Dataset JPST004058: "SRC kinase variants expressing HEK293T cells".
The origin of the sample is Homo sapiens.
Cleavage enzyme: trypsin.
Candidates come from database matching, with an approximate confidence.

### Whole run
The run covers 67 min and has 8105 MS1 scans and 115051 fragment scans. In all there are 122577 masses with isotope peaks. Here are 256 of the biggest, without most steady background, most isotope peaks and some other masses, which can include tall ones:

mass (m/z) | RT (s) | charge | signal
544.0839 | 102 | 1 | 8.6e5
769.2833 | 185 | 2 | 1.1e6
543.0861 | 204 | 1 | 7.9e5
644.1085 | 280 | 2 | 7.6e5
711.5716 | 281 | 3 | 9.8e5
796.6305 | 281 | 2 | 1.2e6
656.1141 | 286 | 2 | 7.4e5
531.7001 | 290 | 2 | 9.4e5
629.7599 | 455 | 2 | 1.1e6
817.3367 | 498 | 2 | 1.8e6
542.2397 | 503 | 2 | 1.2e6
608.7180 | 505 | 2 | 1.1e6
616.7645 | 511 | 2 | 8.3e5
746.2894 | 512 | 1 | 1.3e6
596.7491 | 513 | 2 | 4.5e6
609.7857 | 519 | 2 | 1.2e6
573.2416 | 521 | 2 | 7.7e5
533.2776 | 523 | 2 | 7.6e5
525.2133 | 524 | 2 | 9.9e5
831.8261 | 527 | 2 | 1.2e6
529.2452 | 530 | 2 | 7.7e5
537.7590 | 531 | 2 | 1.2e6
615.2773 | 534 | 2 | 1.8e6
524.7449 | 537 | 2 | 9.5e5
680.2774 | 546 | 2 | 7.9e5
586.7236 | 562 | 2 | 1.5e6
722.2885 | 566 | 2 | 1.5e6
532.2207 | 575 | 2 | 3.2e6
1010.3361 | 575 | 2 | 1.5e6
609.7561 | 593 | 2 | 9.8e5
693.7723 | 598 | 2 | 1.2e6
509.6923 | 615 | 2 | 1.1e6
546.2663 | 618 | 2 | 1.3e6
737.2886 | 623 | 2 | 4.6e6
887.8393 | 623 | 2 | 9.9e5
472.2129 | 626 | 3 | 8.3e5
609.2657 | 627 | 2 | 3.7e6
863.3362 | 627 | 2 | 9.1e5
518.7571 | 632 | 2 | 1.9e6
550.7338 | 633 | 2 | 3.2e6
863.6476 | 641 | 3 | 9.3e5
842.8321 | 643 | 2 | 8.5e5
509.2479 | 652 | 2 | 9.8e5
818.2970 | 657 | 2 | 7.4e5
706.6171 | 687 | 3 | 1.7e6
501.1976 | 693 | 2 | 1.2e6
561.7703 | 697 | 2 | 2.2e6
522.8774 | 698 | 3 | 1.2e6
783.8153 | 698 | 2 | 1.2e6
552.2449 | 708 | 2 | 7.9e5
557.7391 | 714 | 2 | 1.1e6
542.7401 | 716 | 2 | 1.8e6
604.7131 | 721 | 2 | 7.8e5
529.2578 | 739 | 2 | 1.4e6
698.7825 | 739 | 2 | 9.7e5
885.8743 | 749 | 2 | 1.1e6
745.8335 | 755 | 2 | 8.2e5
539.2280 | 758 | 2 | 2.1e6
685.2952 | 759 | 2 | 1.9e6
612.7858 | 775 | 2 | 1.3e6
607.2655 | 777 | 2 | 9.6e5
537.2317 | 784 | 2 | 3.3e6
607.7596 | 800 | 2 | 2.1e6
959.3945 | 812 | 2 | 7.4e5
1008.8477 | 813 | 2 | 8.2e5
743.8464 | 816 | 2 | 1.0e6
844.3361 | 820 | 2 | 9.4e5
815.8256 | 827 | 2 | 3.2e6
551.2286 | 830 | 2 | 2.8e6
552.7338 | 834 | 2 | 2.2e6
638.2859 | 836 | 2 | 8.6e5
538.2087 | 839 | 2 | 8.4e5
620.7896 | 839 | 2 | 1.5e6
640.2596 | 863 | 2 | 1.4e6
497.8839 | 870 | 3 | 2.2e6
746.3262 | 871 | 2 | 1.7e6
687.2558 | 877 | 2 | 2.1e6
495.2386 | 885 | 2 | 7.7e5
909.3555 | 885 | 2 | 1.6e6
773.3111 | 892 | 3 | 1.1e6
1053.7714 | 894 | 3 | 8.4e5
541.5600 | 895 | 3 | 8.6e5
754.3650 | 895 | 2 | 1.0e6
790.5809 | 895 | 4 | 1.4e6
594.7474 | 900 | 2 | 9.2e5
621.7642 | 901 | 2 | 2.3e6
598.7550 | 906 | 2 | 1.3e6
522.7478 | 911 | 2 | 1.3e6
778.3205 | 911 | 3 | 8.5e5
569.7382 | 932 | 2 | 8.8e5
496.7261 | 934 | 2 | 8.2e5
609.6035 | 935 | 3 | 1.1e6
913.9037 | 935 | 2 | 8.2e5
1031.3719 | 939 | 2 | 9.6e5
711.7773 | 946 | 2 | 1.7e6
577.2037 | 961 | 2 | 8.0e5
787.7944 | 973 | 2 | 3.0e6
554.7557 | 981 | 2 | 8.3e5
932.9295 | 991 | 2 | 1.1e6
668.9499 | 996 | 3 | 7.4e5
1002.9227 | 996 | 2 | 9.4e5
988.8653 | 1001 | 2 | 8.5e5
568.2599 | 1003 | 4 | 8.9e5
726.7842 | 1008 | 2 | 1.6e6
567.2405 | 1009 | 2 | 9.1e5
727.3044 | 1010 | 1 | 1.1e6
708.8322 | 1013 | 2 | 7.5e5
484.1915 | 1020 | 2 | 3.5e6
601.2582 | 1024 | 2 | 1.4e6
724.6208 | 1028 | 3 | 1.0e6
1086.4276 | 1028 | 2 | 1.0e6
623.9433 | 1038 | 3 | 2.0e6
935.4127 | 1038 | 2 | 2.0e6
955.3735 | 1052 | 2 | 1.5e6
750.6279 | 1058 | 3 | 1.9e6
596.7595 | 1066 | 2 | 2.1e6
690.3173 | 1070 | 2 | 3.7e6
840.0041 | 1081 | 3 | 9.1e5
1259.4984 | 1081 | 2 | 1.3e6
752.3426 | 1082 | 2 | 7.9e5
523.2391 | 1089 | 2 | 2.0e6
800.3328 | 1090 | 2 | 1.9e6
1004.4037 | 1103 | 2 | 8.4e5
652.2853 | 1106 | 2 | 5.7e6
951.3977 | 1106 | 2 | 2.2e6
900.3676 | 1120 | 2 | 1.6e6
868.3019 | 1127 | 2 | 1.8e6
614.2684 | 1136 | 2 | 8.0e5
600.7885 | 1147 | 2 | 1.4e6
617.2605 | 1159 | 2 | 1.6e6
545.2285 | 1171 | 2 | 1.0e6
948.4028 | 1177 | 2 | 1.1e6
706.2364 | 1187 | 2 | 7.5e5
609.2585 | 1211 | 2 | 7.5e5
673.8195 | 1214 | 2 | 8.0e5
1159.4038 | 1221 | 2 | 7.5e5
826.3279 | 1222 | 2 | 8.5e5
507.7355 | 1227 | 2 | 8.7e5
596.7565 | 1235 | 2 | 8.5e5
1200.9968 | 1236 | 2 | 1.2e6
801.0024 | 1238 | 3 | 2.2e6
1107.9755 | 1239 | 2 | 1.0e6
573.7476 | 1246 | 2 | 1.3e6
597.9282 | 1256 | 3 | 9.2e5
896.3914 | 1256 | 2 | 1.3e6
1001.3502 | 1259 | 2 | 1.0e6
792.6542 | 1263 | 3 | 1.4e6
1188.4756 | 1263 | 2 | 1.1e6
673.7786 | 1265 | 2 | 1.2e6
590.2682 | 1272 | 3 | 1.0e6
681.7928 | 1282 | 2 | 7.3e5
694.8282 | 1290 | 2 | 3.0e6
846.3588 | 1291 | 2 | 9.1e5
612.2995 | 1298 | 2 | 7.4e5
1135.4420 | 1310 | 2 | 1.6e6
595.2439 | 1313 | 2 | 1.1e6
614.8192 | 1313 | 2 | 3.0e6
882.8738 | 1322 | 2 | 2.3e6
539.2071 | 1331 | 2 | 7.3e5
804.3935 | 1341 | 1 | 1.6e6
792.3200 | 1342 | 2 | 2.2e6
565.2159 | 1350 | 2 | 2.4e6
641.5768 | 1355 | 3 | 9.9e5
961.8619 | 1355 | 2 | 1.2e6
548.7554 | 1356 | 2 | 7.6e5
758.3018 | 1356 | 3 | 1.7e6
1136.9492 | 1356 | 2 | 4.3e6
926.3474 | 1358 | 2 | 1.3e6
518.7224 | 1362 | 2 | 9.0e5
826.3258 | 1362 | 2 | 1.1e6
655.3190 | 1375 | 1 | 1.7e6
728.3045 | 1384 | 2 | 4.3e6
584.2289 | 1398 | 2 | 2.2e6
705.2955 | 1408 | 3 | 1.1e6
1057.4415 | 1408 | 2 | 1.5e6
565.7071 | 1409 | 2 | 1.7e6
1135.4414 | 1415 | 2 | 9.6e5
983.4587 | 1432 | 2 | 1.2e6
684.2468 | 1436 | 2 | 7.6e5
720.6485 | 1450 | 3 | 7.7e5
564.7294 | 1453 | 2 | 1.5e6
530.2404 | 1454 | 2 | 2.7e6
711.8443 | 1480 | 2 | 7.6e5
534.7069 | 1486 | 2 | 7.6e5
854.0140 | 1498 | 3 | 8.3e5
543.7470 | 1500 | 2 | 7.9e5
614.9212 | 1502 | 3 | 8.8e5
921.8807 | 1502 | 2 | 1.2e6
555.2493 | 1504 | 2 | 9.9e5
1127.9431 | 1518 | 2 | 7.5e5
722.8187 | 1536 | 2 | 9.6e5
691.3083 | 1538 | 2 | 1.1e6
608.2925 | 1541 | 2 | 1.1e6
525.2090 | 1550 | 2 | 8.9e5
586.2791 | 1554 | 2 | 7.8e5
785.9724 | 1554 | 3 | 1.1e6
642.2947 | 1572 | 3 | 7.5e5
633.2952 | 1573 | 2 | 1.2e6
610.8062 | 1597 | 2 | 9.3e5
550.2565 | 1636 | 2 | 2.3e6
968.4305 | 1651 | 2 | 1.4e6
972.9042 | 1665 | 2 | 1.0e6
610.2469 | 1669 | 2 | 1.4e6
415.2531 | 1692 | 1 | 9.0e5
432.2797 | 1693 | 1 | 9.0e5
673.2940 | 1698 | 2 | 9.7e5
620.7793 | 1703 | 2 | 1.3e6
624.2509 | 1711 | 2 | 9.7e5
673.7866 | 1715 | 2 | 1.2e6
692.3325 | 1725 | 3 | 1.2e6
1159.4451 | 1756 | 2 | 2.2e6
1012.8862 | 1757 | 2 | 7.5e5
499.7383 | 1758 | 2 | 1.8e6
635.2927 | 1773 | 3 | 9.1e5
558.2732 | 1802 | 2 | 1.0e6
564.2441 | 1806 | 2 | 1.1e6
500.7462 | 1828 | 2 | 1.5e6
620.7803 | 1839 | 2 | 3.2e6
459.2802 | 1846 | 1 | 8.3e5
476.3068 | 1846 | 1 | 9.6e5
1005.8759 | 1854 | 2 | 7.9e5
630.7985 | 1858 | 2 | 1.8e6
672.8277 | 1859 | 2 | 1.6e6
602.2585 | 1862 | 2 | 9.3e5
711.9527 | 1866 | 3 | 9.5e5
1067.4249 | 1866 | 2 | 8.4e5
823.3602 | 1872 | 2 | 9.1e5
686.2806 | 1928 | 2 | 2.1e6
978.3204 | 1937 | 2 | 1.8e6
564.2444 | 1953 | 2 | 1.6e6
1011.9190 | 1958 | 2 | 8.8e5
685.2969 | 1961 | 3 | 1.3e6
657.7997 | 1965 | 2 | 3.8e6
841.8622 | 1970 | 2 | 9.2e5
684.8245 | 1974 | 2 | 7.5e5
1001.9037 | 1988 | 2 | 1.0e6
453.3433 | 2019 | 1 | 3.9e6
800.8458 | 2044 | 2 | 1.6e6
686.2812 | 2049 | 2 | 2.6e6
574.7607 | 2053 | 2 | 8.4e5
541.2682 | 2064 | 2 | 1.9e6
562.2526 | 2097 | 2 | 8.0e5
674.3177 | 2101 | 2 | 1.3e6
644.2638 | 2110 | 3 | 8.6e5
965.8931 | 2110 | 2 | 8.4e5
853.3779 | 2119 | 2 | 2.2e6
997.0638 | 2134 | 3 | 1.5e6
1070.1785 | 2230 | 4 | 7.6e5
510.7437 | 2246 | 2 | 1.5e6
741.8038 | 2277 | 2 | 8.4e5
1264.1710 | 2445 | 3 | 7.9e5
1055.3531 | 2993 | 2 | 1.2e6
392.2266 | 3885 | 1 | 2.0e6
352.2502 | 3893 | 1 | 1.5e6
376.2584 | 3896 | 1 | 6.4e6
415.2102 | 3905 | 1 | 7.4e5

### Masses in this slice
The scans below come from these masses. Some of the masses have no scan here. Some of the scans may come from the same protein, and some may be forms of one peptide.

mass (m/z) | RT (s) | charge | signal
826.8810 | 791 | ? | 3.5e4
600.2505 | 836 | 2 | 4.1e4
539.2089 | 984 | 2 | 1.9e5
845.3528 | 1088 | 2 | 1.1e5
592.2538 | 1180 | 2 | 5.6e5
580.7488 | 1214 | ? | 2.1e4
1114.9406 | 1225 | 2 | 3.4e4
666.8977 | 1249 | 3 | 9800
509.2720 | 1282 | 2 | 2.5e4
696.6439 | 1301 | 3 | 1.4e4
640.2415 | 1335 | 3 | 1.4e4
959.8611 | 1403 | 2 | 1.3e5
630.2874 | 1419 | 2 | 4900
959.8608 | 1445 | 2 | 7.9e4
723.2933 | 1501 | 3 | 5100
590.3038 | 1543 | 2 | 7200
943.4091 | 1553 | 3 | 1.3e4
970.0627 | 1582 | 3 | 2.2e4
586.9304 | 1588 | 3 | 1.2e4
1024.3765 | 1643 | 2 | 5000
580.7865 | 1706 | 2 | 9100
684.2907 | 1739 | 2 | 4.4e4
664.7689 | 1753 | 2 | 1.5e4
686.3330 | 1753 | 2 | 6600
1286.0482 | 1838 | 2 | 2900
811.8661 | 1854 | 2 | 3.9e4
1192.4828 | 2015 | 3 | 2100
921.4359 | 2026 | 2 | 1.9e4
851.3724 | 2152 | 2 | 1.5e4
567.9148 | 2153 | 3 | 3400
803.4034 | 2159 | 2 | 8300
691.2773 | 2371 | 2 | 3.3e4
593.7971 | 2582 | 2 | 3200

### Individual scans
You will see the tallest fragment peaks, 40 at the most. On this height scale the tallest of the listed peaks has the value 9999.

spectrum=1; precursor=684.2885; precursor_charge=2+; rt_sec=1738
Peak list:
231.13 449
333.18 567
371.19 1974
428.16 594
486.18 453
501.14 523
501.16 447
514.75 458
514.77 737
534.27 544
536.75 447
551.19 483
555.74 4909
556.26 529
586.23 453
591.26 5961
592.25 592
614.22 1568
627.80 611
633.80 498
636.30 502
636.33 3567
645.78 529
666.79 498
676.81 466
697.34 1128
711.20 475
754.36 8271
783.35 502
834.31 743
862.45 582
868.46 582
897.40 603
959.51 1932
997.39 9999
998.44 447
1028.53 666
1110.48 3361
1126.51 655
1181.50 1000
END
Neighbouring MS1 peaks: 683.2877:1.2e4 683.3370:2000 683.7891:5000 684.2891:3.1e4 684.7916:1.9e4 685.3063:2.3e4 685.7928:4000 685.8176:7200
Marked peaks: y4 (534.27) | y5 (697.34) | y6 (754.36) | y7 (997.39) | y8 (1110.48) | y8(2+) (555.74) | y9 (1181.50) | y9(2+) (591.26) | b4 (371.19) | b5 (614.22) | b7 (834.31) | a5 (586.23) | internal ALY(ph) (428.16)
Putative peptide: GEALY(ph)GYC(cam)NLK (confident, 99%)
Protein: Zinc finger CCCH-type antiviral protein 1-like (ZC3HAV1L, Q96H79)

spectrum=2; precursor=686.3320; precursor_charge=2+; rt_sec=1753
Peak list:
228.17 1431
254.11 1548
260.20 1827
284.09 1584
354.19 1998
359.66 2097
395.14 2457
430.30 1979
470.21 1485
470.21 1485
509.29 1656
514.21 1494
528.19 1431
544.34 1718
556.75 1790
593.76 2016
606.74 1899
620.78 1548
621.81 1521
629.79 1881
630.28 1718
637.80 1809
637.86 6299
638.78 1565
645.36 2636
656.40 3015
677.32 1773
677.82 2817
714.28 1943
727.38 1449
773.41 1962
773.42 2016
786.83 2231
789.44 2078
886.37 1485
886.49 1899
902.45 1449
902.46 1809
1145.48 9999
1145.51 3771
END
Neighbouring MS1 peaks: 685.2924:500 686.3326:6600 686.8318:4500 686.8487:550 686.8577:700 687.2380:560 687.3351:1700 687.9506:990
Marked peaks: y2 (260.20) | y4 (430.30) | y5 (544.34) | y8 (902.45) | y9 (1145.48) | y10(2+) (629.79) | b3 (470.21) | y10-H2O(2+) (620.78) | prec-H2O(2+) (677.32) | prec-NH3(2+) (677.82)
Putative peptide: IIY(ph)NEDNGIIK (confident, 99%)
Protein: Large ribosomal subunit protein uL4 (RPL4, P36578)

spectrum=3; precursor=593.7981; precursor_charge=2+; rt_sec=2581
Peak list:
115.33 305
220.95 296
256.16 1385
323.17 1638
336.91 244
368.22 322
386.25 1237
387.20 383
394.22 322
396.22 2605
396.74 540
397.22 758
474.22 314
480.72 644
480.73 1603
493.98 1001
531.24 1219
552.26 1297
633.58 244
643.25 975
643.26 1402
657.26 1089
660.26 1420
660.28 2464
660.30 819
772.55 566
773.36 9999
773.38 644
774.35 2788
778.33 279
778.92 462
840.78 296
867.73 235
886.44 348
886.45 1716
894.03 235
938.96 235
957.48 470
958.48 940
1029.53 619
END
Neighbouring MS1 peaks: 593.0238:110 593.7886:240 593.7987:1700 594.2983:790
Marked peaks: y3 (531.24) | y4 (660.28) | y5 (773.36) | y6 (886.44) | y7 (957.48) | y4-NH3 (643.25) | b5-H2O (396.22)
Putative peptide: GTAAILEY(ph)LR (confident, 99%)
Protein: Leucine-rich repeat-containing protein 40 (LRRC40, Q9H9A6)

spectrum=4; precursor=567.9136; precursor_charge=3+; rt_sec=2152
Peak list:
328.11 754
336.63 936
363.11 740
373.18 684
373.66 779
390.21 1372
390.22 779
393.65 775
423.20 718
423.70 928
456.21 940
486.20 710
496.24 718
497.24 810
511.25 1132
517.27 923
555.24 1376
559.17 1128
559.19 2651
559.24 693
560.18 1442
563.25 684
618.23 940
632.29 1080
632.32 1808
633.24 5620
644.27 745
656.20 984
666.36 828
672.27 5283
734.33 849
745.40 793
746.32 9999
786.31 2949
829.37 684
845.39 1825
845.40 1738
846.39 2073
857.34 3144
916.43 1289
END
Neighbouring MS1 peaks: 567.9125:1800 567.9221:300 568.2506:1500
Marked peaks: y3 (390.21) | y4 (633.24) | y5 (746.32) | y5(2+) (373.66) | y6 (845.39) | y6(2+) (423.20) | y7 (916.43) | b5 (559.19) | b6 (672.27) | b7 (786.31) | b8 (857.34) | y3-NH3 (373.18) | a6 (644.27) | internal DPD (328.11) | internal PDLNA (511.25)
Putative peptide: C(cam)ADPDLNAVLY(ph)TNR (confident, 99%)
Protein: Tetratricopeptide repeat protein 4 (TTC4, O95801)

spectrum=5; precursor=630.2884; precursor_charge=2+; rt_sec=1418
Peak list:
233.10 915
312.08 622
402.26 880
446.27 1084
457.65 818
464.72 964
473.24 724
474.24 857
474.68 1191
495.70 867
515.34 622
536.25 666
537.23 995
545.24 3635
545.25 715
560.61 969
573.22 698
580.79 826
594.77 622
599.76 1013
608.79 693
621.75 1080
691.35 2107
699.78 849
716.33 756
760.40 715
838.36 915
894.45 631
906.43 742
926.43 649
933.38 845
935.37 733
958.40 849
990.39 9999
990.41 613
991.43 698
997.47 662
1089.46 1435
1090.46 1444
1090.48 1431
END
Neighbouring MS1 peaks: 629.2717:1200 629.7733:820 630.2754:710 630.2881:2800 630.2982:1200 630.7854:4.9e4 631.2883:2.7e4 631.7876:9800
Marked peaks: y4 (446.27) | y7 (933.38) | y8 (990.39) | y8(2+) (495.70) | y9 (1089.46) | y9(2+) (545.24) | y10(2+) (594.77) | y9+i (1090.46)
Putative peptide: AVVGY(ph)EDGTIR (confident, 99%)
Protein: Angio-associated migratory cell protein (AAMP, Q13685)

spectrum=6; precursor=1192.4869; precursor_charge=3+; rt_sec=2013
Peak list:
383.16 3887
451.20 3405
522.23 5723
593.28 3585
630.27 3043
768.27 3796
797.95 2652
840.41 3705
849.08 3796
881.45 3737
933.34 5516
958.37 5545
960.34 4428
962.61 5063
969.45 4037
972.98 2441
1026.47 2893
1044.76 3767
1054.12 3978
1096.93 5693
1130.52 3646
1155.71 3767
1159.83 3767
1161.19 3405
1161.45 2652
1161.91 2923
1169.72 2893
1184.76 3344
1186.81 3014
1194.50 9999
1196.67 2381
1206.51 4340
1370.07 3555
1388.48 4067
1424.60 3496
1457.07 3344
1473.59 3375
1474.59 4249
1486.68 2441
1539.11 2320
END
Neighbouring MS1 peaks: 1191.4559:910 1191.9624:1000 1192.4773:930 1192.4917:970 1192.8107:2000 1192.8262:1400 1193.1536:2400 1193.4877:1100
Marked peaks: y4 (451.20) | y5 (522.23) | y6 (593.28) | y26(2+) (1473.59) | b6 (630.27) | b8 (840.41) | b9 (969.45) | b10 (1026.47) | y26-H3PO4(2+) (1424.60) | prec-H3PO4(3+) (1159.83) | prec-NH3(3+) (1186.81)
Putative peptide: AATEQEPLEGTEQTLDAEEEQEES(ph)EEAAC(cam)GSK (tentative, 60%)
Protein: Activator of basal transcription 1 (ABT1, Q9ULW3), if the peptide is right

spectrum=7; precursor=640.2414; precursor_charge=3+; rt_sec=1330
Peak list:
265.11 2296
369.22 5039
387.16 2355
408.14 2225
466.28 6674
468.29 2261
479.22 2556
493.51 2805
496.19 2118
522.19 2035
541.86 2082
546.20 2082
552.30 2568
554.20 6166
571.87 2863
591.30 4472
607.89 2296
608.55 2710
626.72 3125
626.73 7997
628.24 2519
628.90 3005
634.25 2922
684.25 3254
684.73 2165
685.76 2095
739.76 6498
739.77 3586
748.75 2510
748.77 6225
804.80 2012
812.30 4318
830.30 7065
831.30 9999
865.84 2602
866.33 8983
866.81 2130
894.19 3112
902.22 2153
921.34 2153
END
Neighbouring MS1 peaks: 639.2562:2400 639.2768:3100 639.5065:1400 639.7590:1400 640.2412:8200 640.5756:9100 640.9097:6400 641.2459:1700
Marked peaks: y3 (369.22) | y4 (466.28) | y8(2+) (626.73) | y9(2+) (684.25) | y10(2+) (748.77) | y11(2+) (830.30) | y10-H2O(2+) (739.76) | prec-H2O(3+) (634.25) | internal YED (408.14)
Putative peptide: STAYEDY(ph)Y(ph)YHPPPR (tentative, 40%); or STAYEDYY(ph)Y(ph)HPPPR (doubtful, 35%); or STAYEDY(ph)YY(ph)HPPPR (doubtful, 15%)
The fragments leave the site open.
Protein: Heterogeneous nuclear ribonucleoprotein R (HNRNPR, O43390)

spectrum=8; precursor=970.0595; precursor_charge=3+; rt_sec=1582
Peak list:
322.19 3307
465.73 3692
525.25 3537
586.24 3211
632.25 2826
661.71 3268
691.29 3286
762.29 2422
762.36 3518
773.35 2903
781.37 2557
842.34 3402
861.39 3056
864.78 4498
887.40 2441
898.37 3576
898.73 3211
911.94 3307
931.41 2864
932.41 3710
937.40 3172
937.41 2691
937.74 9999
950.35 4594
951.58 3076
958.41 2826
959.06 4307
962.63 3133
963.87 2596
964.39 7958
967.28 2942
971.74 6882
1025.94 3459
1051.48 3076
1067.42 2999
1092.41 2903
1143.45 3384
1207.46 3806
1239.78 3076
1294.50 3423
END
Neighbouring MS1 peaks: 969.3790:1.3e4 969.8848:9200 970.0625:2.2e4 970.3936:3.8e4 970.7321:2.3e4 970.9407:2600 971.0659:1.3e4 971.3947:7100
Marked peaks: y2 (322.19) | y6 (762.36) | y8(2+) (465.73) | y18(2+) (1025.94) | b7 (691.29) | b6-H2O (586.24) | prec-H3PO4(3+) (937.40) | prec-NH3(3+) (964.39) | prec-H3PO4(3+)+i (937.74)
Putative peptide: VDSSTNSS(ph)PSPQQSESLS(ph)PAHTSDFR (doubtful, 10%); or VDSSTNSS(ph)PS(ph)PQQSESLSPAHTSDFR (doubtful, 10%); or VDSSTNSS(ph)PSPQQSES(ph)LSPAHTSDFR (doubtful, 5%); or VDSSTNSS(ph)PSPQQS(ph)ESLSPAHTSDFR (doubtful, 5%)
The fragments leave the site open.
Protein: B-cell CLL/lymphoma 7 protein family member B (BCL7B, Q9BQE9), if the peptide is right

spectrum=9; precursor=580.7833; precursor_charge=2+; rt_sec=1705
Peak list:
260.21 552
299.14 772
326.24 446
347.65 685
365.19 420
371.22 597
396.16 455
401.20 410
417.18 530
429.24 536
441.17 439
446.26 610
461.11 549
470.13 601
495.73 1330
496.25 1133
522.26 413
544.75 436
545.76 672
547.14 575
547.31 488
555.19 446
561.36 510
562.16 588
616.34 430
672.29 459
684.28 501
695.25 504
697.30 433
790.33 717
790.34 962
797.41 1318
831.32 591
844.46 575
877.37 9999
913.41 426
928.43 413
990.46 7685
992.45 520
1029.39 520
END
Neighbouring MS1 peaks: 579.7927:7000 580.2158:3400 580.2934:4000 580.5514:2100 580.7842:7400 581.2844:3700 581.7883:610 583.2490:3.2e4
Marked peaks: y4 (446.26) | y5 (547.31) | y6 (790.34) | y7 (877.37) | y8 (990.46) | y8(2+) (495.73) | b4 (371.22) | b6-H2O (697.30) | internal TEGL (401.20)
Putative peptide: AVISY(ph)TEGLK (confident, 99%)
Protein: Tetratricopeptide repeat protein 4 (TTC4, O95801)

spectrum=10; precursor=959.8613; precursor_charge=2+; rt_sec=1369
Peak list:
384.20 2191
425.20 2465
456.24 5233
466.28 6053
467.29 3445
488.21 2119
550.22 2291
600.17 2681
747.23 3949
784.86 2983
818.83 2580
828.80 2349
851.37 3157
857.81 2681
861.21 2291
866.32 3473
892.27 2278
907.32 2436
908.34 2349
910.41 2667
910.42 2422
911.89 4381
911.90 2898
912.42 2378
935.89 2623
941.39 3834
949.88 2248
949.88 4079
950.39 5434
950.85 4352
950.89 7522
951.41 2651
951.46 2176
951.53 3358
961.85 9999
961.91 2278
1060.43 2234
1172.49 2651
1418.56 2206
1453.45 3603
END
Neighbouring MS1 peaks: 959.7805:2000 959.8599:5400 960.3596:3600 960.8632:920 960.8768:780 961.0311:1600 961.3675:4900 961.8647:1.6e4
Marked peaks: y4 (466.28) | y8 (1172.49) | b6 (747.23) | b10 (1453.45) | y13-H2O(2+) (907.32) | b7-H2O (892.27) | prec-H2O(2+) (950.85)
Putative peptide: STAY(ph)EDYY(ph)YHPPPR (doubtful, 20%); or STAY(ph)EDYYY(ph)HPPPR (doubtful, 15%); or STAY(ph)EDY(ph)YYHPPPR (doubtful, 5%); or S(ph)TAYEDY(ph)YYHPPPR (doubtful, 5%)
The fragments leave the site open.
Protein: Heterogeneous nuclear ribonucleoprotein R (HNRNPR, O43390), if the peptide is right

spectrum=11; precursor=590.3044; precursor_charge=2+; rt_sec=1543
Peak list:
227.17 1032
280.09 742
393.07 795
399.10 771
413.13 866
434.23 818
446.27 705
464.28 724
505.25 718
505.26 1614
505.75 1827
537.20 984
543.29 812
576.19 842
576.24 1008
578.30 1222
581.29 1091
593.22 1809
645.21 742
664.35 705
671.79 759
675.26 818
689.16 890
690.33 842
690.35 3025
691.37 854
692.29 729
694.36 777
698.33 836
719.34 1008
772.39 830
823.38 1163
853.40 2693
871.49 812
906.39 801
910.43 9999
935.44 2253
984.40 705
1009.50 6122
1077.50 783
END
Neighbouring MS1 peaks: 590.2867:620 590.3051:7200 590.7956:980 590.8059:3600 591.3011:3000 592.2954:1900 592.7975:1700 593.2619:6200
Against scan 5, this peptide measures about 79.97 Da lighter. Shared peaks include scan 5's y4. Shifted by that mass, divided by the ion's charge: that scan's y7 to 853.40, y8 to 910.43, y9 to 1009.50, y9(2+) to 505.25.
Marked peaks: y4 (446.27) | y6 (690.35) | y7 (853.40) | y8 (910.43) | y9 (1009.50) | y9(2+) (505.25) | y5-H2O (543.29) | prec-H2O(2+) (581.29)
Putative peptide: AVVGYEDGTIR (confident, 99%)
Protein: Angio-associated migratory cell protein (AAMP, Q13685)

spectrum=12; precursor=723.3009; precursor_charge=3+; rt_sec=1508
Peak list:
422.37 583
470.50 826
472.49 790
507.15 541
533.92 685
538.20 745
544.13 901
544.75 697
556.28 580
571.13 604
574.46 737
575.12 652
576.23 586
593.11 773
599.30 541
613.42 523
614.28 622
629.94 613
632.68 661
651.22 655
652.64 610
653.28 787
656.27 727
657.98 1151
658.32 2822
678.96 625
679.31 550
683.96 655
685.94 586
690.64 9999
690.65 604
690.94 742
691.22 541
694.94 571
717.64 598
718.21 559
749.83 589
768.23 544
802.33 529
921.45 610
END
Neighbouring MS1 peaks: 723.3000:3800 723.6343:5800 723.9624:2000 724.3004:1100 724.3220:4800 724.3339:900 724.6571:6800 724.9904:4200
Marked peaks: y16(3+) (629.94) | prec-H3PO4(3+) (690.64)
Putative peptide: LS(ph)PSTSGPHSHDY(ph)LPQER (doubtful, 25%); or LSPSTSGPHS(ph)HDY(ph)LPQER (doubtful, 10%); or LSPS(ph)TSGPHSHDY(ph)LPQER (doubtful, 5%)
The fragments leave the site open.
Protein: Helicase MOV-10 (MOV10, Q9HCE1), if the peptide is right

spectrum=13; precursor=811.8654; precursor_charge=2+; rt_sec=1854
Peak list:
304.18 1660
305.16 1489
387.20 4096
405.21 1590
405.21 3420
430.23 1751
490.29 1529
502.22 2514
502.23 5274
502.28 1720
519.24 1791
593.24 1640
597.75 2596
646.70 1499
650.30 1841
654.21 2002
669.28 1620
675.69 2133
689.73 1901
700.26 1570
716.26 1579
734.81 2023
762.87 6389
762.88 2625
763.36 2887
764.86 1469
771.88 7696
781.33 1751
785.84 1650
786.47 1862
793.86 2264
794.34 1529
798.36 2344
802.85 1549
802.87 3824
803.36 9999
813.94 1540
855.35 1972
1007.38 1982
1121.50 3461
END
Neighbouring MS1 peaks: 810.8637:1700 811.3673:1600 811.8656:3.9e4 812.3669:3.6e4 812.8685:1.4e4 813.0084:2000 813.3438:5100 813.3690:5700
Marked peaks: y8 (1121.50) | y10(2+) (669.28) | b3 (387.20) | b4 (502.23) | prec-H3PO4(2+) (762.88) | prec-H2O(2+) (802.87) | prec-NH3(2+) (803.36)
Putative peptide: RETDFY(ph)LQSVER (leaning, 70%); or RETDFYLQS(ph)VER (doubtful, 20%)
The fragments leave the site open.
Protein: Activator of basal transcription 1 (ABT1, Q9ULW3)

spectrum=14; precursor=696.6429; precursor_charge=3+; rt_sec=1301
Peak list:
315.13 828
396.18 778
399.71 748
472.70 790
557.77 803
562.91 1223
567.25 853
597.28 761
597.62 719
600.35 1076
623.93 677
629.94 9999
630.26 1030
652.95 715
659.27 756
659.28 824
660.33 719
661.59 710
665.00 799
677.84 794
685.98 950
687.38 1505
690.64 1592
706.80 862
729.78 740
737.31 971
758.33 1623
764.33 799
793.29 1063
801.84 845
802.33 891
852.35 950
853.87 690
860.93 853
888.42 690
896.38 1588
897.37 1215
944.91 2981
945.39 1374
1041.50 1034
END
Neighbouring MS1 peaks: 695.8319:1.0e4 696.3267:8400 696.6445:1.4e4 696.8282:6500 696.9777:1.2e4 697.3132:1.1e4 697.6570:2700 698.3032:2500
Marked peaks: y12(2+) (758.33) | y13(2+) (801.84) | y14(2+) (852.35) | y16(3+) (629.94) | prec-H2O(3+) (690.64)
Putative peptide: LSPSTSGPHSHDY(ph)LPQER (tentative, 60%)
Protein: Helicase MOV-10 (MOV10, Q9HCE1), if the peptide is right

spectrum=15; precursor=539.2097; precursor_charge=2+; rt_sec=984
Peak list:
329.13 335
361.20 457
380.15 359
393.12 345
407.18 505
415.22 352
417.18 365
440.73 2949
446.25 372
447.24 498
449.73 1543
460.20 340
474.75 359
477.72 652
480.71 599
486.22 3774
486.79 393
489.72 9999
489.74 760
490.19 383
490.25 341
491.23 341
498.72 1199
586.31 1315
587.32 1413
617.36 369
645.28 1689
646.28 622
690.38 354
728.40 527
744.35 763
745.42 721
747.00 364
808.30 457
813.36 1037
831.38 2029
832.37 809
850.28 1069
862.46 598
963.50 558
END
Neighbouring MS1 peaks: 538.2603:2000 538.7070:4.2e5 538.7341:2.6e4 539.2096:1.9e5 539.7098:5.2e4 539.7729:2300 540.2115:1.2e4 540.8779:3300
Marked peaks: none made
Putative peptide: no peptide assigned

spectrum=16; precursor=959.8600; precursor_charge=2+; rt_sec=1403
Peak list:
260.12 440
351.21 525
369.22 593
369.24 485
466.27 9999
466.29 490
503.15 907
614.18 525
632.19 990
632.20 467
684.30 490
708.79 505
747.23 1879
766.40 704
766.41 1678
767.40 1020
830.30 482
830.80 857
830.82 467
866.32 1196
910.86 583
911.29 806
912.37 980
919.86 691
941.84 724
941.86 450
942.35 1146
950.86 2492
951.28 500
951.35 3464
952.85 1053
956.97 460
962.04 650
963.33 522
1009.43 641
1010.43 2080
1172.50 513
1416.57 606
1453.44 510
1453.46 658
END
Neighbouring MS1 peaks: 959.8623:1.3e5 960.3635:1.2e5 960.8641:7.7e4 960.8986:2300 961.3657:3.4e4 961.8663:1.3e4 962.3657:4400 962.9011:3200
Marked peaks: y3 (369.22) | y4 (466.27) | y6 (766.40) | y7 (1009.43) | y8 (1172.50) | y10 (1416.57) | y10(2+) (708.79) | y11(2+) (830.30) | b3 (260.12) | b4 (503.15) | b5 (632.19) | b6 (747.23) | b10 (1453.44) | b5-H2O (614.18) | prec-H3PO4(2+) (910.86) | prec-H2O(2+) (950.86) | prec-NH3(2+) (951.35) | y11(2+)+i (830.80)
Putative peptide: STAY(ph)EDYY(ph)YHPPPR (fairly confident, 90%); or STAY(ph)EDY(ph)YYHPPPR (doubtful, 5%)
The fragments leave the site open.
Protein: Heterogeneous nuclear ribonucleoprotein R (HNRNPR, O43390)

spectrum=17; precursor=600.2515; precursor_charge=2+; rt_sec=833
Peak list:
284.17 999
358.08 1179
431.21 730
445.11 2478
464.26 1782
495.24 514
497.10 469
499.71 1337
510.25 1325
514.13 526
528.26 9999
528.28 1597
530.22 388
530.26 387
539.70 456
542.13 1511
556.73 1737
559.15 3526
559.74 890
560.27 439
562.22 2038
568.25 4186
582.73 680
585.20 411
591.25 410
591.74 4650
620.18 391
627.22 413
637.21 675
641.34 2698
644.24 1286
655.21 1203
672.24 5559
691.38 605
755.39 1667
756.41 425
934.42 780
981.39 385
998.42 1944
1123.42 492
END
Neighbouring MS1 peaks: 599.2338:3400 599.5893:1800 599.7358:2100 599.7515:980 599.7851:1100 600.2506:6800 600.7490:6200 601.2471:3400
Marked peaks: y2 (284.17) | y3 (431.21) | y4 (528.26) | y5 (641.34) | y6 (755.39) | y7 (998.42) | y7(2+) (499.71) | y8(2+) (556.73) | b3 (445.11) | b4 (559.15) | b5 (672.24) | y4-CH4SO (464.26) | y4-H2O (510.25) | y6-CH4SO (691.38) | y7-CH4SO (934.42) | y7-NH3 (981.39) | b4-NH3 (542.13) | b5-NH3 (655.21) | a5 (644.24) | prec-CH4SO(2+) (568.25) | prec-NH3(2+) (591.74) | internal NY(ph) (358.08) | internal LPM(ox)H (495.24) | internal NY(ph)NL (585.20)
Putative peptide: SNY(ph)NLPM(ox)HK (confident, 99%)
Protein: Large ribosomal subunit protein uL4 (RPL4, P36578)

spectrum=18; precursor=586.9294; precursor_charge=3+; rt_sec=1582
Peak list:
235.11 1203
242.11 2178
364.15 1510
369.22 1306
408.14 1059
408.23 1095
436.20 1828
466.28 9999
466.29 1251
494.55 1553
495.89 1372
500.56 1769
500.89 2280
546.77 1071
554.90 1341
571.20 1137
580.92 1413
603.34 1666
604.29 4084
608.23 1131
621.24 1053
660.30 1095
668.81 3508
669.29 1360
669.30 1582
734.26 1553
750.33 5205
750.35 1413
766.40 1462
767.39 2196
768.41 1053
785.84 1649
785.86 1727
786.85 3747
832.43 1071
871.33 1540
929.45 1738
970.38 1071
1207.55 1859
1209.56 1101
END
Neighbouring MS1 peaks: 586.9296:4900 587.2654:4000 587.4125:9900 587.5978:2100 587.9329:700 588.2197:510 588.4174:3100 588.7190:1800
Compared with scan 16, the neutral mass is about 159.94 Da lighter. Recurring here: that scan's y3, y4 and y6. Shifted by that mass, divided by the ion's charge: scan 16's y11(2+) to 750.33.
Marked peaks: y3 (369.22) | y4 (466.28) | y5 (603.34) | y6 (766.40) | y7 (929.45) | y8(2+) (546.77) | y9 (1207.55) | y9(2+) (604.29) | y10(2+) (668.81) | y11(2+) (750.33) | y12(2+) (785.86) | y10-NH3(2+) (660.30) | b3-H2O (242.11) | prec-H2O(3+) (580.92) | internal AY (235.11) | internal YEDY (571.20)
Putative peptide: STAYEDYYYHPPPR (confident, 99%)
Protein: Heterogeneous nuclear ribonucleoprotein R (HNRNPR, O43390)

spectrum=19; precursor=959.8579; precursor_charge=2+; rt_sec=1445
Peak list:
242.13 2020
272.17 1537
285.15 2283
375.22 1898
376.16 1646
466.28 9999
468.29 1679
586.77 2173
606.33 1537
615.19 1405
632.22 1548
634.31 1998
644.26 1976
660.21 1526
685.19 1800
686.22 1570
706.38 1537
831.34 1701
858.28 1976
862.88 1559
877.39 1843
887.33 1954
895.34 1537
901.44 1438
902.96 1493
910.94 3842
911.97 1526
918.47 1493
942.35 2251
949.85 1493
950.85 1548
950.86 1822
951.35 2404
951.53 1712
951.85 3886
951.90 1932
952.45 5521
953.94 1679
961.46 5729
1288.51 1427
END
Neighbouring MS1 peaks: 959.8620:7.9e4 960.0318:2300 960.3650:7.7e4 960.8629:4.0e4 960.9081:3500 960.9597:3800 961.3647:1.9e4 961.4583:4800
Marked peaks: y2 (272.17) | y4 (466.28) | y9(2+) (644.26) | prec-H2O(2+) (950.85) | prec-NH3(2+) (951.35) | prec-NH3(2+)+i (951.85)
Putative peptide: S(ph)TAYEDY(ph)YYHPPPR (doubtful, 30%); or STAY(ph)EDY(ph)YYHPPPR (doubtful, 5%); or S(ph)TAYEDYY(ph)YHPPPR (doubtful, 5%)
The fragments leave the site open.
Protein: Heterogeneous nuclear ribonucleoprotein R (HNRNPR, O43390), if the peptide is right

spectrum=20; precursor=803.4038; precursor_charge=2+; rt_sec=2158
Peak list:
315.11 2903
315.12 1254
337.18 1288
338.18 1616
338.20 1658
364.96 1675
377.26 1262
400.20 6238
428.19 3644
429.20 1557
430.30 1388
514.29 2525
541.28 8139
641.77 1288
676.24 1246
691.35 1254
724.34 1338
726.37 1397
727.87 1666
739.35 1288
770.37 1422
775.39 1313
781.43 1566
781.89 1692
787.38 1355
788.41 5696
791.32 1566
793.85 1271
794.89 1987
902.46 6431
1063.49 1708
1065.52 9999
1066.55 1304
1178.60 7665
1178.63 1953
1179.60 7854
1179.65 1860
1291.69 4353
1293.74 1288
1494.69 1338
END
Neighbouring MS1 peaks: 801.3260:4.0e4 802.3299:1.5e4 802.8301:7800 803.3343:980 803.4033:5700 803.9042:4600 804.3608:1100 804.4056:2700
Marked peaks: y4 (430.30) | y7 (788.41) | y8 (902.46) | y9 (1065.52) | y10 (1178.60) | y11 (1291.69) | y12(2+) (726.37) | b3 (315.11) | b4 (428.19) | b5 (541.28) | a4 (400.20) | prec-NH3(2+) (794.89) | y10+i (1179.60)
Putative peptide: GPC(cam)IIYNEDNGIIK (confident, 99%)
Protein: Large ribosomal subunit protein uL4 (RPL4, P36578)

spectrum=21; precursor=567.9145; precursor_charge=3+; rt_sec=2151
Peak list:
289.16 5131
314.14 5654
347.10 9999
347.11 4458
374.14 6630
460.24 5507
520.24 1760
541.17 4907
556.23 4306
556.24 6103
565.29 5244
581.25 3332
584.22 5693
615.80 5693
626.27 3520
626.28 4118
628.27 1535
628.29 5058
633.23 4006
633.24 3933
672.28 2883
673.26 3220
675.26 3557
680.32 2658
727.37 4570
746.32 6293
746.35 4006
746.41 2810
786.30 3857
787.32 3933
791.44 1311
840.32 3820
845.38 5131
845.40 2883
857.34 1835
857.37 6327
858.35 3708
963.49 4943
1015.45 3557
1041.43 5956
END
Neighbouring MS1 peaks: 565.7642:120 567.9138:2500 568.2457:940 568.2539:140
Same precursor as scan 4 and at about the same time. The peaks in common include that scan's b6, b7, b8, y4, y5 and y6.
Marked peaks: y2 (289.16) | y4 (633.24) | y5 (746.32) | y6 (845.40) | b3 (347.10) | b6 (672.28) | b7 (786.30) | b8 (857.34) | b5-H2O (541.17) | b8-NH3 (840.32)
Putative peptide: C(cam)ADPDLNAVLY(ph)TNR (fairly confident, 95%)
Protein: Tetratricopeptide repeat protein 4 (TTC4, O95801)

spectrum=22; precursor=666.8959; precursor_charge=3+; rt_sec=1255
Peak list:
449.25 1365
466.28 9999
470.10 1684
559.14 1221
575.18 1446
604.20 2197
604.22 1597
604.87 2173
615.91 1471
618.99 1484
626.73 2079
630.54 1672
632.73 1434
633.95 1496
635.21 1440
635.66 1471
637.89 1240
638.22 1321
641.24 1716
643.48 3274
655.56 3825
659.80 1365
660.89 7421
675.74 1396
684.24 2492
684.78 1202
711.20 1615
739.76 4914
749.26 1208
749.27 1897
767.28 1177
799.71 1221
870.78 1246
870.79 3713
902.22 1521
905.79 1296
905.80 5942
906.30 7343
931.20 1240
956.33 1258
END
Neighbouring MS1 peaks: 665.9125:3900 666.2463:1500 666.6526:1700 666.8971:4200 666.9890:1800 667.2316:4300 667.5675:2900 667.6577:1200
Marked peaks: y4 (466.28) | y8(2+) (626.73) | y9(2+) (684.24) | y12(2+) (905.80) | y12(3+) (604.20) | y13(2+) (956.33) | y4-NH3 (449.25) | y9-NH3(2+) (675.74) | y10-H2O(2+) (739.76) | prec-H2O(3+) (660.89) | internal AY(ph)ED (559.14) | y12(2+)+i (906.30)
Putative peptide: STAY(ph)EDY(ph)Y(ph)YHPPPR (doubtful, 25%); or STAY(ph)EDYY(ph)Y(ph)HPPPR (doubtful, 15%); or STAY(ph)EDY(ph)YY(ph)HPPPR (doubtful, 15%)
The fragments leave the site open.
Protein: Heterogeneous nuclear ribonucleoprotein R (HNRNPR, O43390), if the peptide is right

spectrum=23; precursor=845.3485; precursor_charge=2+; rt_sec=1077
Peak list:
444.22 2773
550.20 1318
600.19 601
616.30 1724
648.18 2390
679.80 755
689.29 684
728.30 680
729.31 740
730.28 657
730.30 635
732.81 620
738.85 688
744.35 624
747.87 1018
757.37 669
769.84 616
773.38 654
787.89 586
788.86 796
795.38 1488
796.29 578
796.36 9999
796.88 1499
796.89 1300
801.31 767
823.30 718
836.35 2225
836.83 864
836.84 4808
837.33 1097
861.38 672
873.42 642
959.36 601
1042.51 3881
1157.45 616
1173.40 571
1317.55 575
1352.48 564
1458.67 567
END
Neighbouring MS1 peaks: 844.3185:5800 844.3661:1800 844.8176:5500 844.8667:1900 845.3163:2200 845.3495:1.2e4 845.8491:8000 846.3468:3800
Marked peaks: none made
Putative peptide: no peptide assigned

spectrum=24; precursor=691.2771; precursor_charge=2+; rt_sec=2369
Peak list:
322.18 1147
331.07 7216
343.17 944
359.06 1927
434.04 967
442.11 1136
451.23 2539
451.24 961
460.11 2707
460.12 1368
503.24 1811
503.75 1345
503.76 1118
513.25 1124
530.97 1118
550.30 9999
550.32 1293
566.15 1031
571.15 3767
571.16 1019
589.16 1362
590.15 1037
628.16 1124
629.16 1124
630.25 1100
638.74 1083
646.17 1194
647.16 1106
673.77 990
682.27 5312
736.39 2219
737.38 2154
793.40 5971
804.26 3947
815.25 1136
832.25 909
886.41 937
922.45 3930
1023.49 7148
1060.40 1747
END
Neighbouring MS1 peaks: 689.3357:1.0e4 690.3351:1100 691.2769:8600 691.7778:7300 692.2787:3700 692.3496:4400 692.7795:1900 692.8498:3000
Marked peaks: y2 (322.18) | y3 (451.23) | y4 (550.30) | y5 (736.39) | y6 (793.40) | y7 (922.45) | y8 (1023.49) | b2 (359.06) | b3 (460.11) | b4 (589.16) | b5 (646.17) | b6 (832.25) | y8-H2O(2+) (503.24) | b4-H2O (571.15) | b5-H2O (628.16) | a2 (331.07) | a6 (804.26) | prec-H2O(2+) (682.27)
Putative peptide: DY(ph)TEGWVEFR (confident, 99%)
Protein: Activator of basal transcription 1 (ABT1, Q9ULW3)

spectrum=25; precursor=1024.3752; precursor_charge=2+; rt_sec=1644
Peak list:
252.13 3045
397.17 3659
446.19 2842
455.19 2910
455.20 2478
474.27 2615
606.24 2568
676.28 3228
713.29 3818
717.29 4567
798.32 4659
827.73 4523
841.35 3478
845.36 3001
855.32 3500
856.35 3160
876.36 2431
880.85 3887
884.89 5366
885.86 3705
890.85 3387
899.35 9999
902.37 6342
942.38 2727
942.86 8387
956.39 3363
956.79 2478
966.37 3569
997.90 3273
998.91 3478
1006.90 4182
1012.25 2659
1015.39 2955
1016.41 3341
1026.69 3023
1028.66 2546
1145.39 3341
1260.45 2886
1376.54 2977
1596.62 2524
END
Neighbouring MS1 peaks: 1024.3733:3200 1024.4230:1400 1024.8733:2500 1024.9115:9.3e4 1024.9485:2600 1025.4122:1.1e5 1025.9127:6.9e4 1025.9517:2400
Marked peaks: none made
Putative peptide: GHGTC(cam)TS(ph)PGC(cam)SFTY(ph)VTR (doubtful, 20%); or GHGTC(cam)T(ph)S(ph)PGC(cam)SFTYVTR (doubtful, 5%); or GHGTC(cam)T(ph)SPGC(cam)SFTY(ph)VTR (doubtful, 5%)
The fragments leave the site open.
Protein: HMG domain-containing protein 3 (HMGXB3, Q12766), if the peptide is right

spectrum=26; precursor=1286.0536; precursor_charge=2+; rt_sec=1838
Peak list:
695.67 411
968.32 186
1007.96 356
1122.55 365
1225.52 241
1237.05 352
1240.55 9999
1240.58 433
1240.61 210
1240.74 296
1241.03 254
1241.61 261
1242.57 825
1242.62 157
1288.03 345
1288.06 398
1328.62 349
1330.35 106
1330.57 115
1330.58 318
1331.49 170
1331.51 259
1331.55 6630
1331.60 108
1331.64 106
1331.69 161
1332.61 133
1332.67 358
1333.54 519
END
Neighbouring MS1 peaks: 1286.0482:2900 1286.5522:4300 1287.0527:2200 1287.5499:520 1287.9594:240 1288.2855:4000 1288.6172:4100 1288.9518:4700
Marked peaks: none made
Putative peptide: unidentified

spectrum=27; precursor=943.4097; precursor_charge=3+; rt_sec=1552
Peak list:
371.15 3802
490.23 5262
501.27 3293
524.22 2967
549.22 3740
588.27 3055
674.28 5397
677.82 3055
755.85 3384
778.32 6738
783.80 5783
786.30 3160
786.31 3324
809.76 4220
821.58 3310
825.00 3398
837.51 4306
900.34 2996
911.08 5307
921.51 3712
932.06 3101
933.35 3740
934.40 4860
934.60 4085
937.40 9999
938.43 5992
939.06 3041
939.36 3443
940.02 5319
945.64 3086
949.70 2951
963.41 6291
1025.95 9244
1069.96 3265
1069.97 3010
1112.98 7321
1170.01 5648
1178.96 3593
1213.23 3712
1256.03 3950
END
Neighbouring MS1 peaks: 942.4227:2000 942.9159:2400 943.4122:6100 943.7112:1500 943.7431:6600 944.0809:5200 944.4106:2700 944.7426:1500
Marked peaks: y9(2+) (549.22) | y18(2+) (1025.95) | y20(2+) (1112.98) | y21(2+) (1170.01) | b8 (778.32) | b4-H2O (371.15) | prec-H2O(3+) (937.40)
Putative peptide: VDSSTNSSPSPQQSESLS(ph)PAHTSDFR (tentative, 45%); or VDSSTNSSPSPQQSESLSPAHTS(ph)DFR (doubtful, 5%)
The fragments leave the site open.
Protein: B-cell CLL/lymphoma 7 protein family member B (BCL7B, Q9BQE9), if the peptide is right

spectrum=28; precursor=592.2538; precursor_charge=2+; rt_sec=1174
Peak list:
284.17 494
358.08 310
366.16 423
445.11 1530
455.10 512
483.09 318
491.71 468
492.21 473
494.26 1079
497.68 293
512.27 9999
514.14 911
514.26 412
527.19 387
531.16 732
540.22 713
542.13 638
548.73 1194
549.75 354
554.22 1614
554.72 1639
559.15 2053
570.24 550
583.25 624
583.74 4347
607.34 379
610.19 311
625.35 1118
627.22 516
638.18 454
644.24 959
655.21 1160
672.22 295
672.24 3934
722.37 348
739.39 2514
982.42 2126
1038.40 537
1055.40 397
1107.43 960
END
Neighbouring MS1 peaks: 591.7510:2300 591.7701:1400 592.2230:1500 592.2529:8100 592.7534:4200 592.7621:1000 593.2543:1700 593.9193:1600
Relative to scan 17, this peptide measures about 16.00 Da lighter. Recurring here: scan 17's b3, b4, b5 and y2. Shifted by that mass, divided by the ion's charge: scan 17's y4 to 512.27, y5 to 625.35, y6 to 739.39, y7 to 982.42, y7(2+) to 491.71.
Marked peaks: y2 (284.17) | y4 (512.27) | y5 (625.35) | y6 (739.39) | y7 (982.42) | y7(2+) (491.71) | y8(2+) (548.73) | b3 (445.11) | b4 (559.15) | b5 (672.24) | y4-H2O (494.26) | y6-NH3 (722.37) | y8-NH3(2+) (540.22) | b4-NH3 (542.13) | b5-NH3 (655.21) | a4 (531.16) | a5 (644.24) | prec-H2O(2+) (583.25) | prec-NH3(2+) (583.74) | internal NY(ph) (358.08) | y7(2+)+i (492.21)
Putative peptide: SNY(ph)NLPMHK (confident, 99%)
Protein: Large ribosomal subunit protein uL4 (RPL4, P36578)

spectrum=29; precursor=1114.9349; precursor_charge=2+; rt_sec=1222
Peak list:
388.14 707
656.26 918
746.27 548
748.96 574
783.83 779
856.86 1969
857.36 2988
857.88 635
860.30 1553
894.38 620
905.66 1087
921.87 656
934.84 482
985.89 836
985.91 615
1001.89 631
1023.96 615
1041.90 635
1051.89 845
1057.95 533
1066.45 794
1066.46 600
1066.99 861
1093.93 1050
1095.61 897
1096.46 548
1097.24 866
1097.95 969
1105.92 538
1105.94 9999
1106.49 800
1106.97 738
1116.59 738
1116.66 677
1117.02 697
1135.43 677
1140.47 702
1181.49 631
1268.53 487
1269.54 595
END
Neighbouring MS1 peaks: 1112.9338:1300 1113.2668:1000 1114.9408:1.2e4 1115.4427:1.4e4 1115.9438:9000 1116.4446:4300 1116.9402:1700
Marked peaks: y9 (1181.49) | y10 (1268.53) | y14(2+) (856.86) | y16(2+) (985.89) | b3 (388.14) | b7 (860.30) | b10 (1135.43) | b17(2+) (1041.90) | prec-H2O(2+) (1105.94) | y14(2+)+i (857.36) | y10+i (1269.54)
Putative peptide: EEEEPMDTSSVTHTEHY(ph)K (tentative, 55%); or EEEEPMDTSSVTHT(ph)EHYK (doubtful, 10%); or EEEEPMDTSSVT(ph)HTEHYK (doubtful, 10%); or EEEEPMDTSS(ph)VTHTEHYK (doubtful, 10%)
The fragments leave the site open.
Protein: Heterogeneous nuclear ribonucleoprotein R (HNRNPR, O43390)

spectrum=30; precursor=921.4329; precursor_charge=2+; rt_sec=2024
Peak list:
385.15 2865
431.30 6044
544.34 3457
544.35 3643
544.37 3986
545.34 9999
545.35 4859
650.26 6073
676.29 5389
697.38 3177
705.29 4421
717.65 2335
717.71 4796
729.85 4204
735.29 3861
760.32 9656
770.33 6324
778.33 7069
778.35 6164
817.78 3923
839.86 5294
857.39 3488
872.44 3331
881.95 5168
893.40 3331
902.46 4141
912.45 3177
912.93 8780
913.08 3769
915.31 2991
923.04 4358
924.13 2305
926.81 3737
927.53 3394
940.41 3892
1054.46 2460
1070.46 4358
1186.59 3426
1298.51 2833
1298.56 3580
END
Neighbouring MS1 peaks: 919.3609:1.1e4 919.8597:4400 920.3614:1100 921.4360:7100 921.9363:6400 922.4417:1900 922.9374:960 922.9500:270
Compared with scan 2, this peptide measures about 470.20 Da heavier. The peaks in common include that scan's y5 and y8. Shifted by that mass: that scan's b3 to 940.41 (b7 here).
Marked peaks: y5 (544.35) | y8 (902.46) | b6 (697.38) | b7 (940.41) | b8 (1054.46) | b10 (1298.51) | b12(2+) (735.29) | b14-NH3(2+) (839.86) | prec-H3PO4(2+) (872.44) | prec-NH3(2+) (912.93)
Putative peptide: RGPC(cam)IIY(ph)NEDNGIIK (fairly confident, 90%)
Protein: Large ribosomal subunit protein uL4 (RPL4, P36578)

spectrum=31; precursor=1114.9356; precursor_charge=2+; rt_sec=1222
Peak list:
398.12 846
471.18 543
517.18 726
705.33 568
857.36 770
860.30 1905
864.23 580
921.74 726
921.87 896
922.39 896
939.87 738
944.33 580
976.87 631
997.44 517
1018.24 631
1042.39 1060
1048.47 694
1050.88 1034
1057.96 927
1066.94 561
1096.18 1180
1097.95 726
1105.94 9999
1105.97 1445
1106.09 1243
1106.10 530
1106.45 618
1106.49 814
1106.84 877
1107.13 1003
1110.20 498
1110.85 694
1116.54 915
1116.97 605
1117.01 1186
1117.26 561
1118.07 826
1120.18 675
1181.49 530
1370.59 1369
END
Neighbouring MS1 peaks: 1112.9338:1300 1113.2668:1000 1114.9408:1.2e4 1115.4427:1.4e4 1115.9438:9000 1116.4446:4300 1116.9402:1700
Marked peaks: y9 (1181.49) | b4 (517.18) | b7 (860.30) | y16-H2O(2+) (976.87) | prec-H2O(2+) (1105.94)
Putative peptide: EEEEPMDTSSVTHT(ph)EHYK (doubtful, 15%); or EEEEPMDTSSVT(ph)HTEHYK (doubtful, 15%); or EEEEPMDTSS(ph)VTHTEHYK (doubtful, 15%); or EEEEPMDTSSVTHTEHY(ph)K (doubtful, 10%)
The fragments leave the site open.
Protein: Heterogeneous nuclear ribonucleoprotein R (HNRNPR, O43390), if the peptide is right

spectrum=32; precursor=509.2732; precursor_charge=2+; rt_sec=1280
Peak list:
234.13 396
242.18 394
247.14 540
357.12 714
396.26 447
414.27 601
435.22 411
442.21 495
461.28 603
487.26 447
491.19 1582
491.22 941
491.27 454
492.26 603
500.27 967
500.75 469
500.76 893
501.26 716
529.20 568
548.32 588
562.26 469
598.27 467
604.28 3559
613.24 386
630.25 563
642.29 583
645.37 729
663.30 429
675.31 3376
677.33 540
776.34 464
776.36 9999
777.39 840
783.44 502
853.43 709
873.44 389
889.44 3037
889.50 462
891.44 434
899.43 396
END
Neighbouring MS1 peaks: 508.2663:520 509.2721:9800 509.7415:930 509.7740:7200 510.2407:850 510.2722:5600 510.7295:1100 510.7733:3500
Marked peaks: y3 (491.19) | y4 (604.28) | y5 (675.31) | y6 (776.36) | y7 (889.44) | b2 (242.18) | b4 (414.27) | b4-H2O (396.26) | b7-H2O (853.43) | prec-H2O(2+) (500.27) | prec-NH3(2+) (500.76) | internal LY(ph) (357.12)
Putative peptide: KLTALY(ph)TK (confident, 99%)
Protein: DNA mismatch repair protein Msh3 (MSH3, P20585)

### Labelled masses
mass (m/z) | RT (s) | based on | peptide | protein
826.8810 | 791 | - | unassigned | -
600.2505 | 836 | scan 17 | SNY(ph)NLPM(ox)HK | RPL4
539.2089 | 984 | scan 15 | unassigned | -
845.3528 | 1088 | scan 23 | unassigned | -
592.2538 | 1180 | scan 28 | SNY(ph)NLPMHK | RPL4
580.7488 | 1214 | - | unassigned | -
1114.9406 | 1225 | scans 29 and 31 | EEEEPMDTSSVTHTEHY(ph)K (site uncertain) | HNRNPR
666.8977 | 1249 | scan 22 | STAY(ph)EDY(ph)Y(ph)YHPPPR (only a guess) | HNRNPR, if the peptide is right
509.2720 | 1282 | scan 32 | KLTALY(ph)TK | MSH3
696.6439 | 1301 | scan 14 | LSPSTSGPHSHDY(ph)LPQER (uncertain) | MOV10, if the peptide is right
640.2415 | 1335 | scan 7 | STAYEDY(ph)Y(ph)YHPPPR (site uncertain) | HNRNPR
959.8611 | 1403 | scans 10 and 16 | STAY(ph)EDYY(ph)YHPPPR (site uncertain) | HNRNPR
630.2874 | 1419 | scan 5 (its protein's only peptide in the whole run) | AVVGY(ph)EDGTIR | AAMP (rests on one peptide)
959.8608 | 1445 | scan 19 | S(ph)TAYEDY(ph)YYHPPPR (only a guess) | HNRNPR, if the peptide is right
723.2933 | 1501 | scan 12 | LS(ph)PSTSGPHSHDY(ph)LPQER (only a guess) | MOV10, if the peptide is right
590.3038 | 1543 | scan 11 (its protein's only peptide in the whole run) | AVVGYEDGTIR | AAMP (rests on one peptide)
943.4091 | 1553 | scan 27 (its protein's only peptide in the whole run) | VDSSTNSSPSPQQSESLS(ph)PAHTSDFR (only a guess) | BCL7B, if the peptide is right (rests on one peptide)
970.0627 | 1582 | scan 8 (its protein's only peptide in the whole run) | VDSSTNSS(ph)PSPQQSESLS(ph)PAHTSDFR (only a guess) | BCL7B, if the peptide is right (rests on one peptide)
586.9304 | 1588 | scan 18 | STAYEDYYYHPPPR | HNRNPR
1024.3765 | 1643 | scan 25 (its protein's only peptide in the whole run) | GHGTC(cam)TS(ph)PGC(cam)SFTY(ph)VTR (only a guess) | HMGXB3, if the peptide is right (rests on one peptide)
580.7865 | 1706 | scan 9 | AVISY(ph)TEGLK | TTC4
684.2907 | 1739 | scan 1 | GEALY(ph)GYC(cam)NLK | ZC3HAV1L
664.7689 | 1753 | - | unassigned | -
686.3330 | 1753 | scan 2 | IIY(ph)NEDNGIIK | RPL4
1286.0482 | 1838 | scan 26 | unassigned | -
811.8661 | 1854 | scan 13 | RETDFY(ph)LQSVER (site uncertain) | ABT1
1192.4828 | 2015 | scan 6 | AATEQEPLEGTEQTLDAEEEQEES(ph)EEAAC(cam)GSK (uncertain) | ABT1, if the peptide is right
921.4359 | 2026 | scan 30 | RGPC(cam)IIY(ph)NEDNGIIK | RPL4
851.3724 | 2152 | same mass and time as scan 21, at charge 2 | C(cam)ADPDLNAVLY(ph)TNR | TTC4
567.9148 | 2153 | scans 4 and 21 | C(cam)ADPDLNAVLY(ph)TNR | TTC4
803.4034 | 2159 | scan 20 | GPC(cam)IIYNEDNGIIK | RPL4
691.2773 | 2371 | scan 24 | DY(ph)TEGWVEFR | ABT1
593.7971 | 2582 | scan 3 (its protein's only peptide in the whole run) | GTAAILEY(ph)LR | LRRC40 (rests on one peptide)

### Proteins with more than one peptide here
- Scans 2, 17, 20, 28 and 30: 4 peptides of Large ribosomal subunit protein uL4 (RPL4, P36578). These scans cover residues 205-219 and 275-283 of its 427 residues.
- Scans 4, 9 and 21: 2 peptides of Tetratricopeptide repeat protein 4 (TTC4, O95801). These scans cover residues 98-107 and 110-123 of its 387 residues.
- Scans 7, 16, 18 and 29: 2 peptides of Heterogeneous nuclear ribonucleoprotein R (HNRNPR, O43390). These scans cover residues 14-31 and 428-441 of its 633 residues. Scans 10, 19, 22 and 31 may belong here too.
- Scans 13 and 24: 2 peptides of Activator of basal transcription 1 (ABT1, Q9ULW3). These scans cover residues 104-113 and 180-191 of its 272 residues. Scan 6 may belong here too.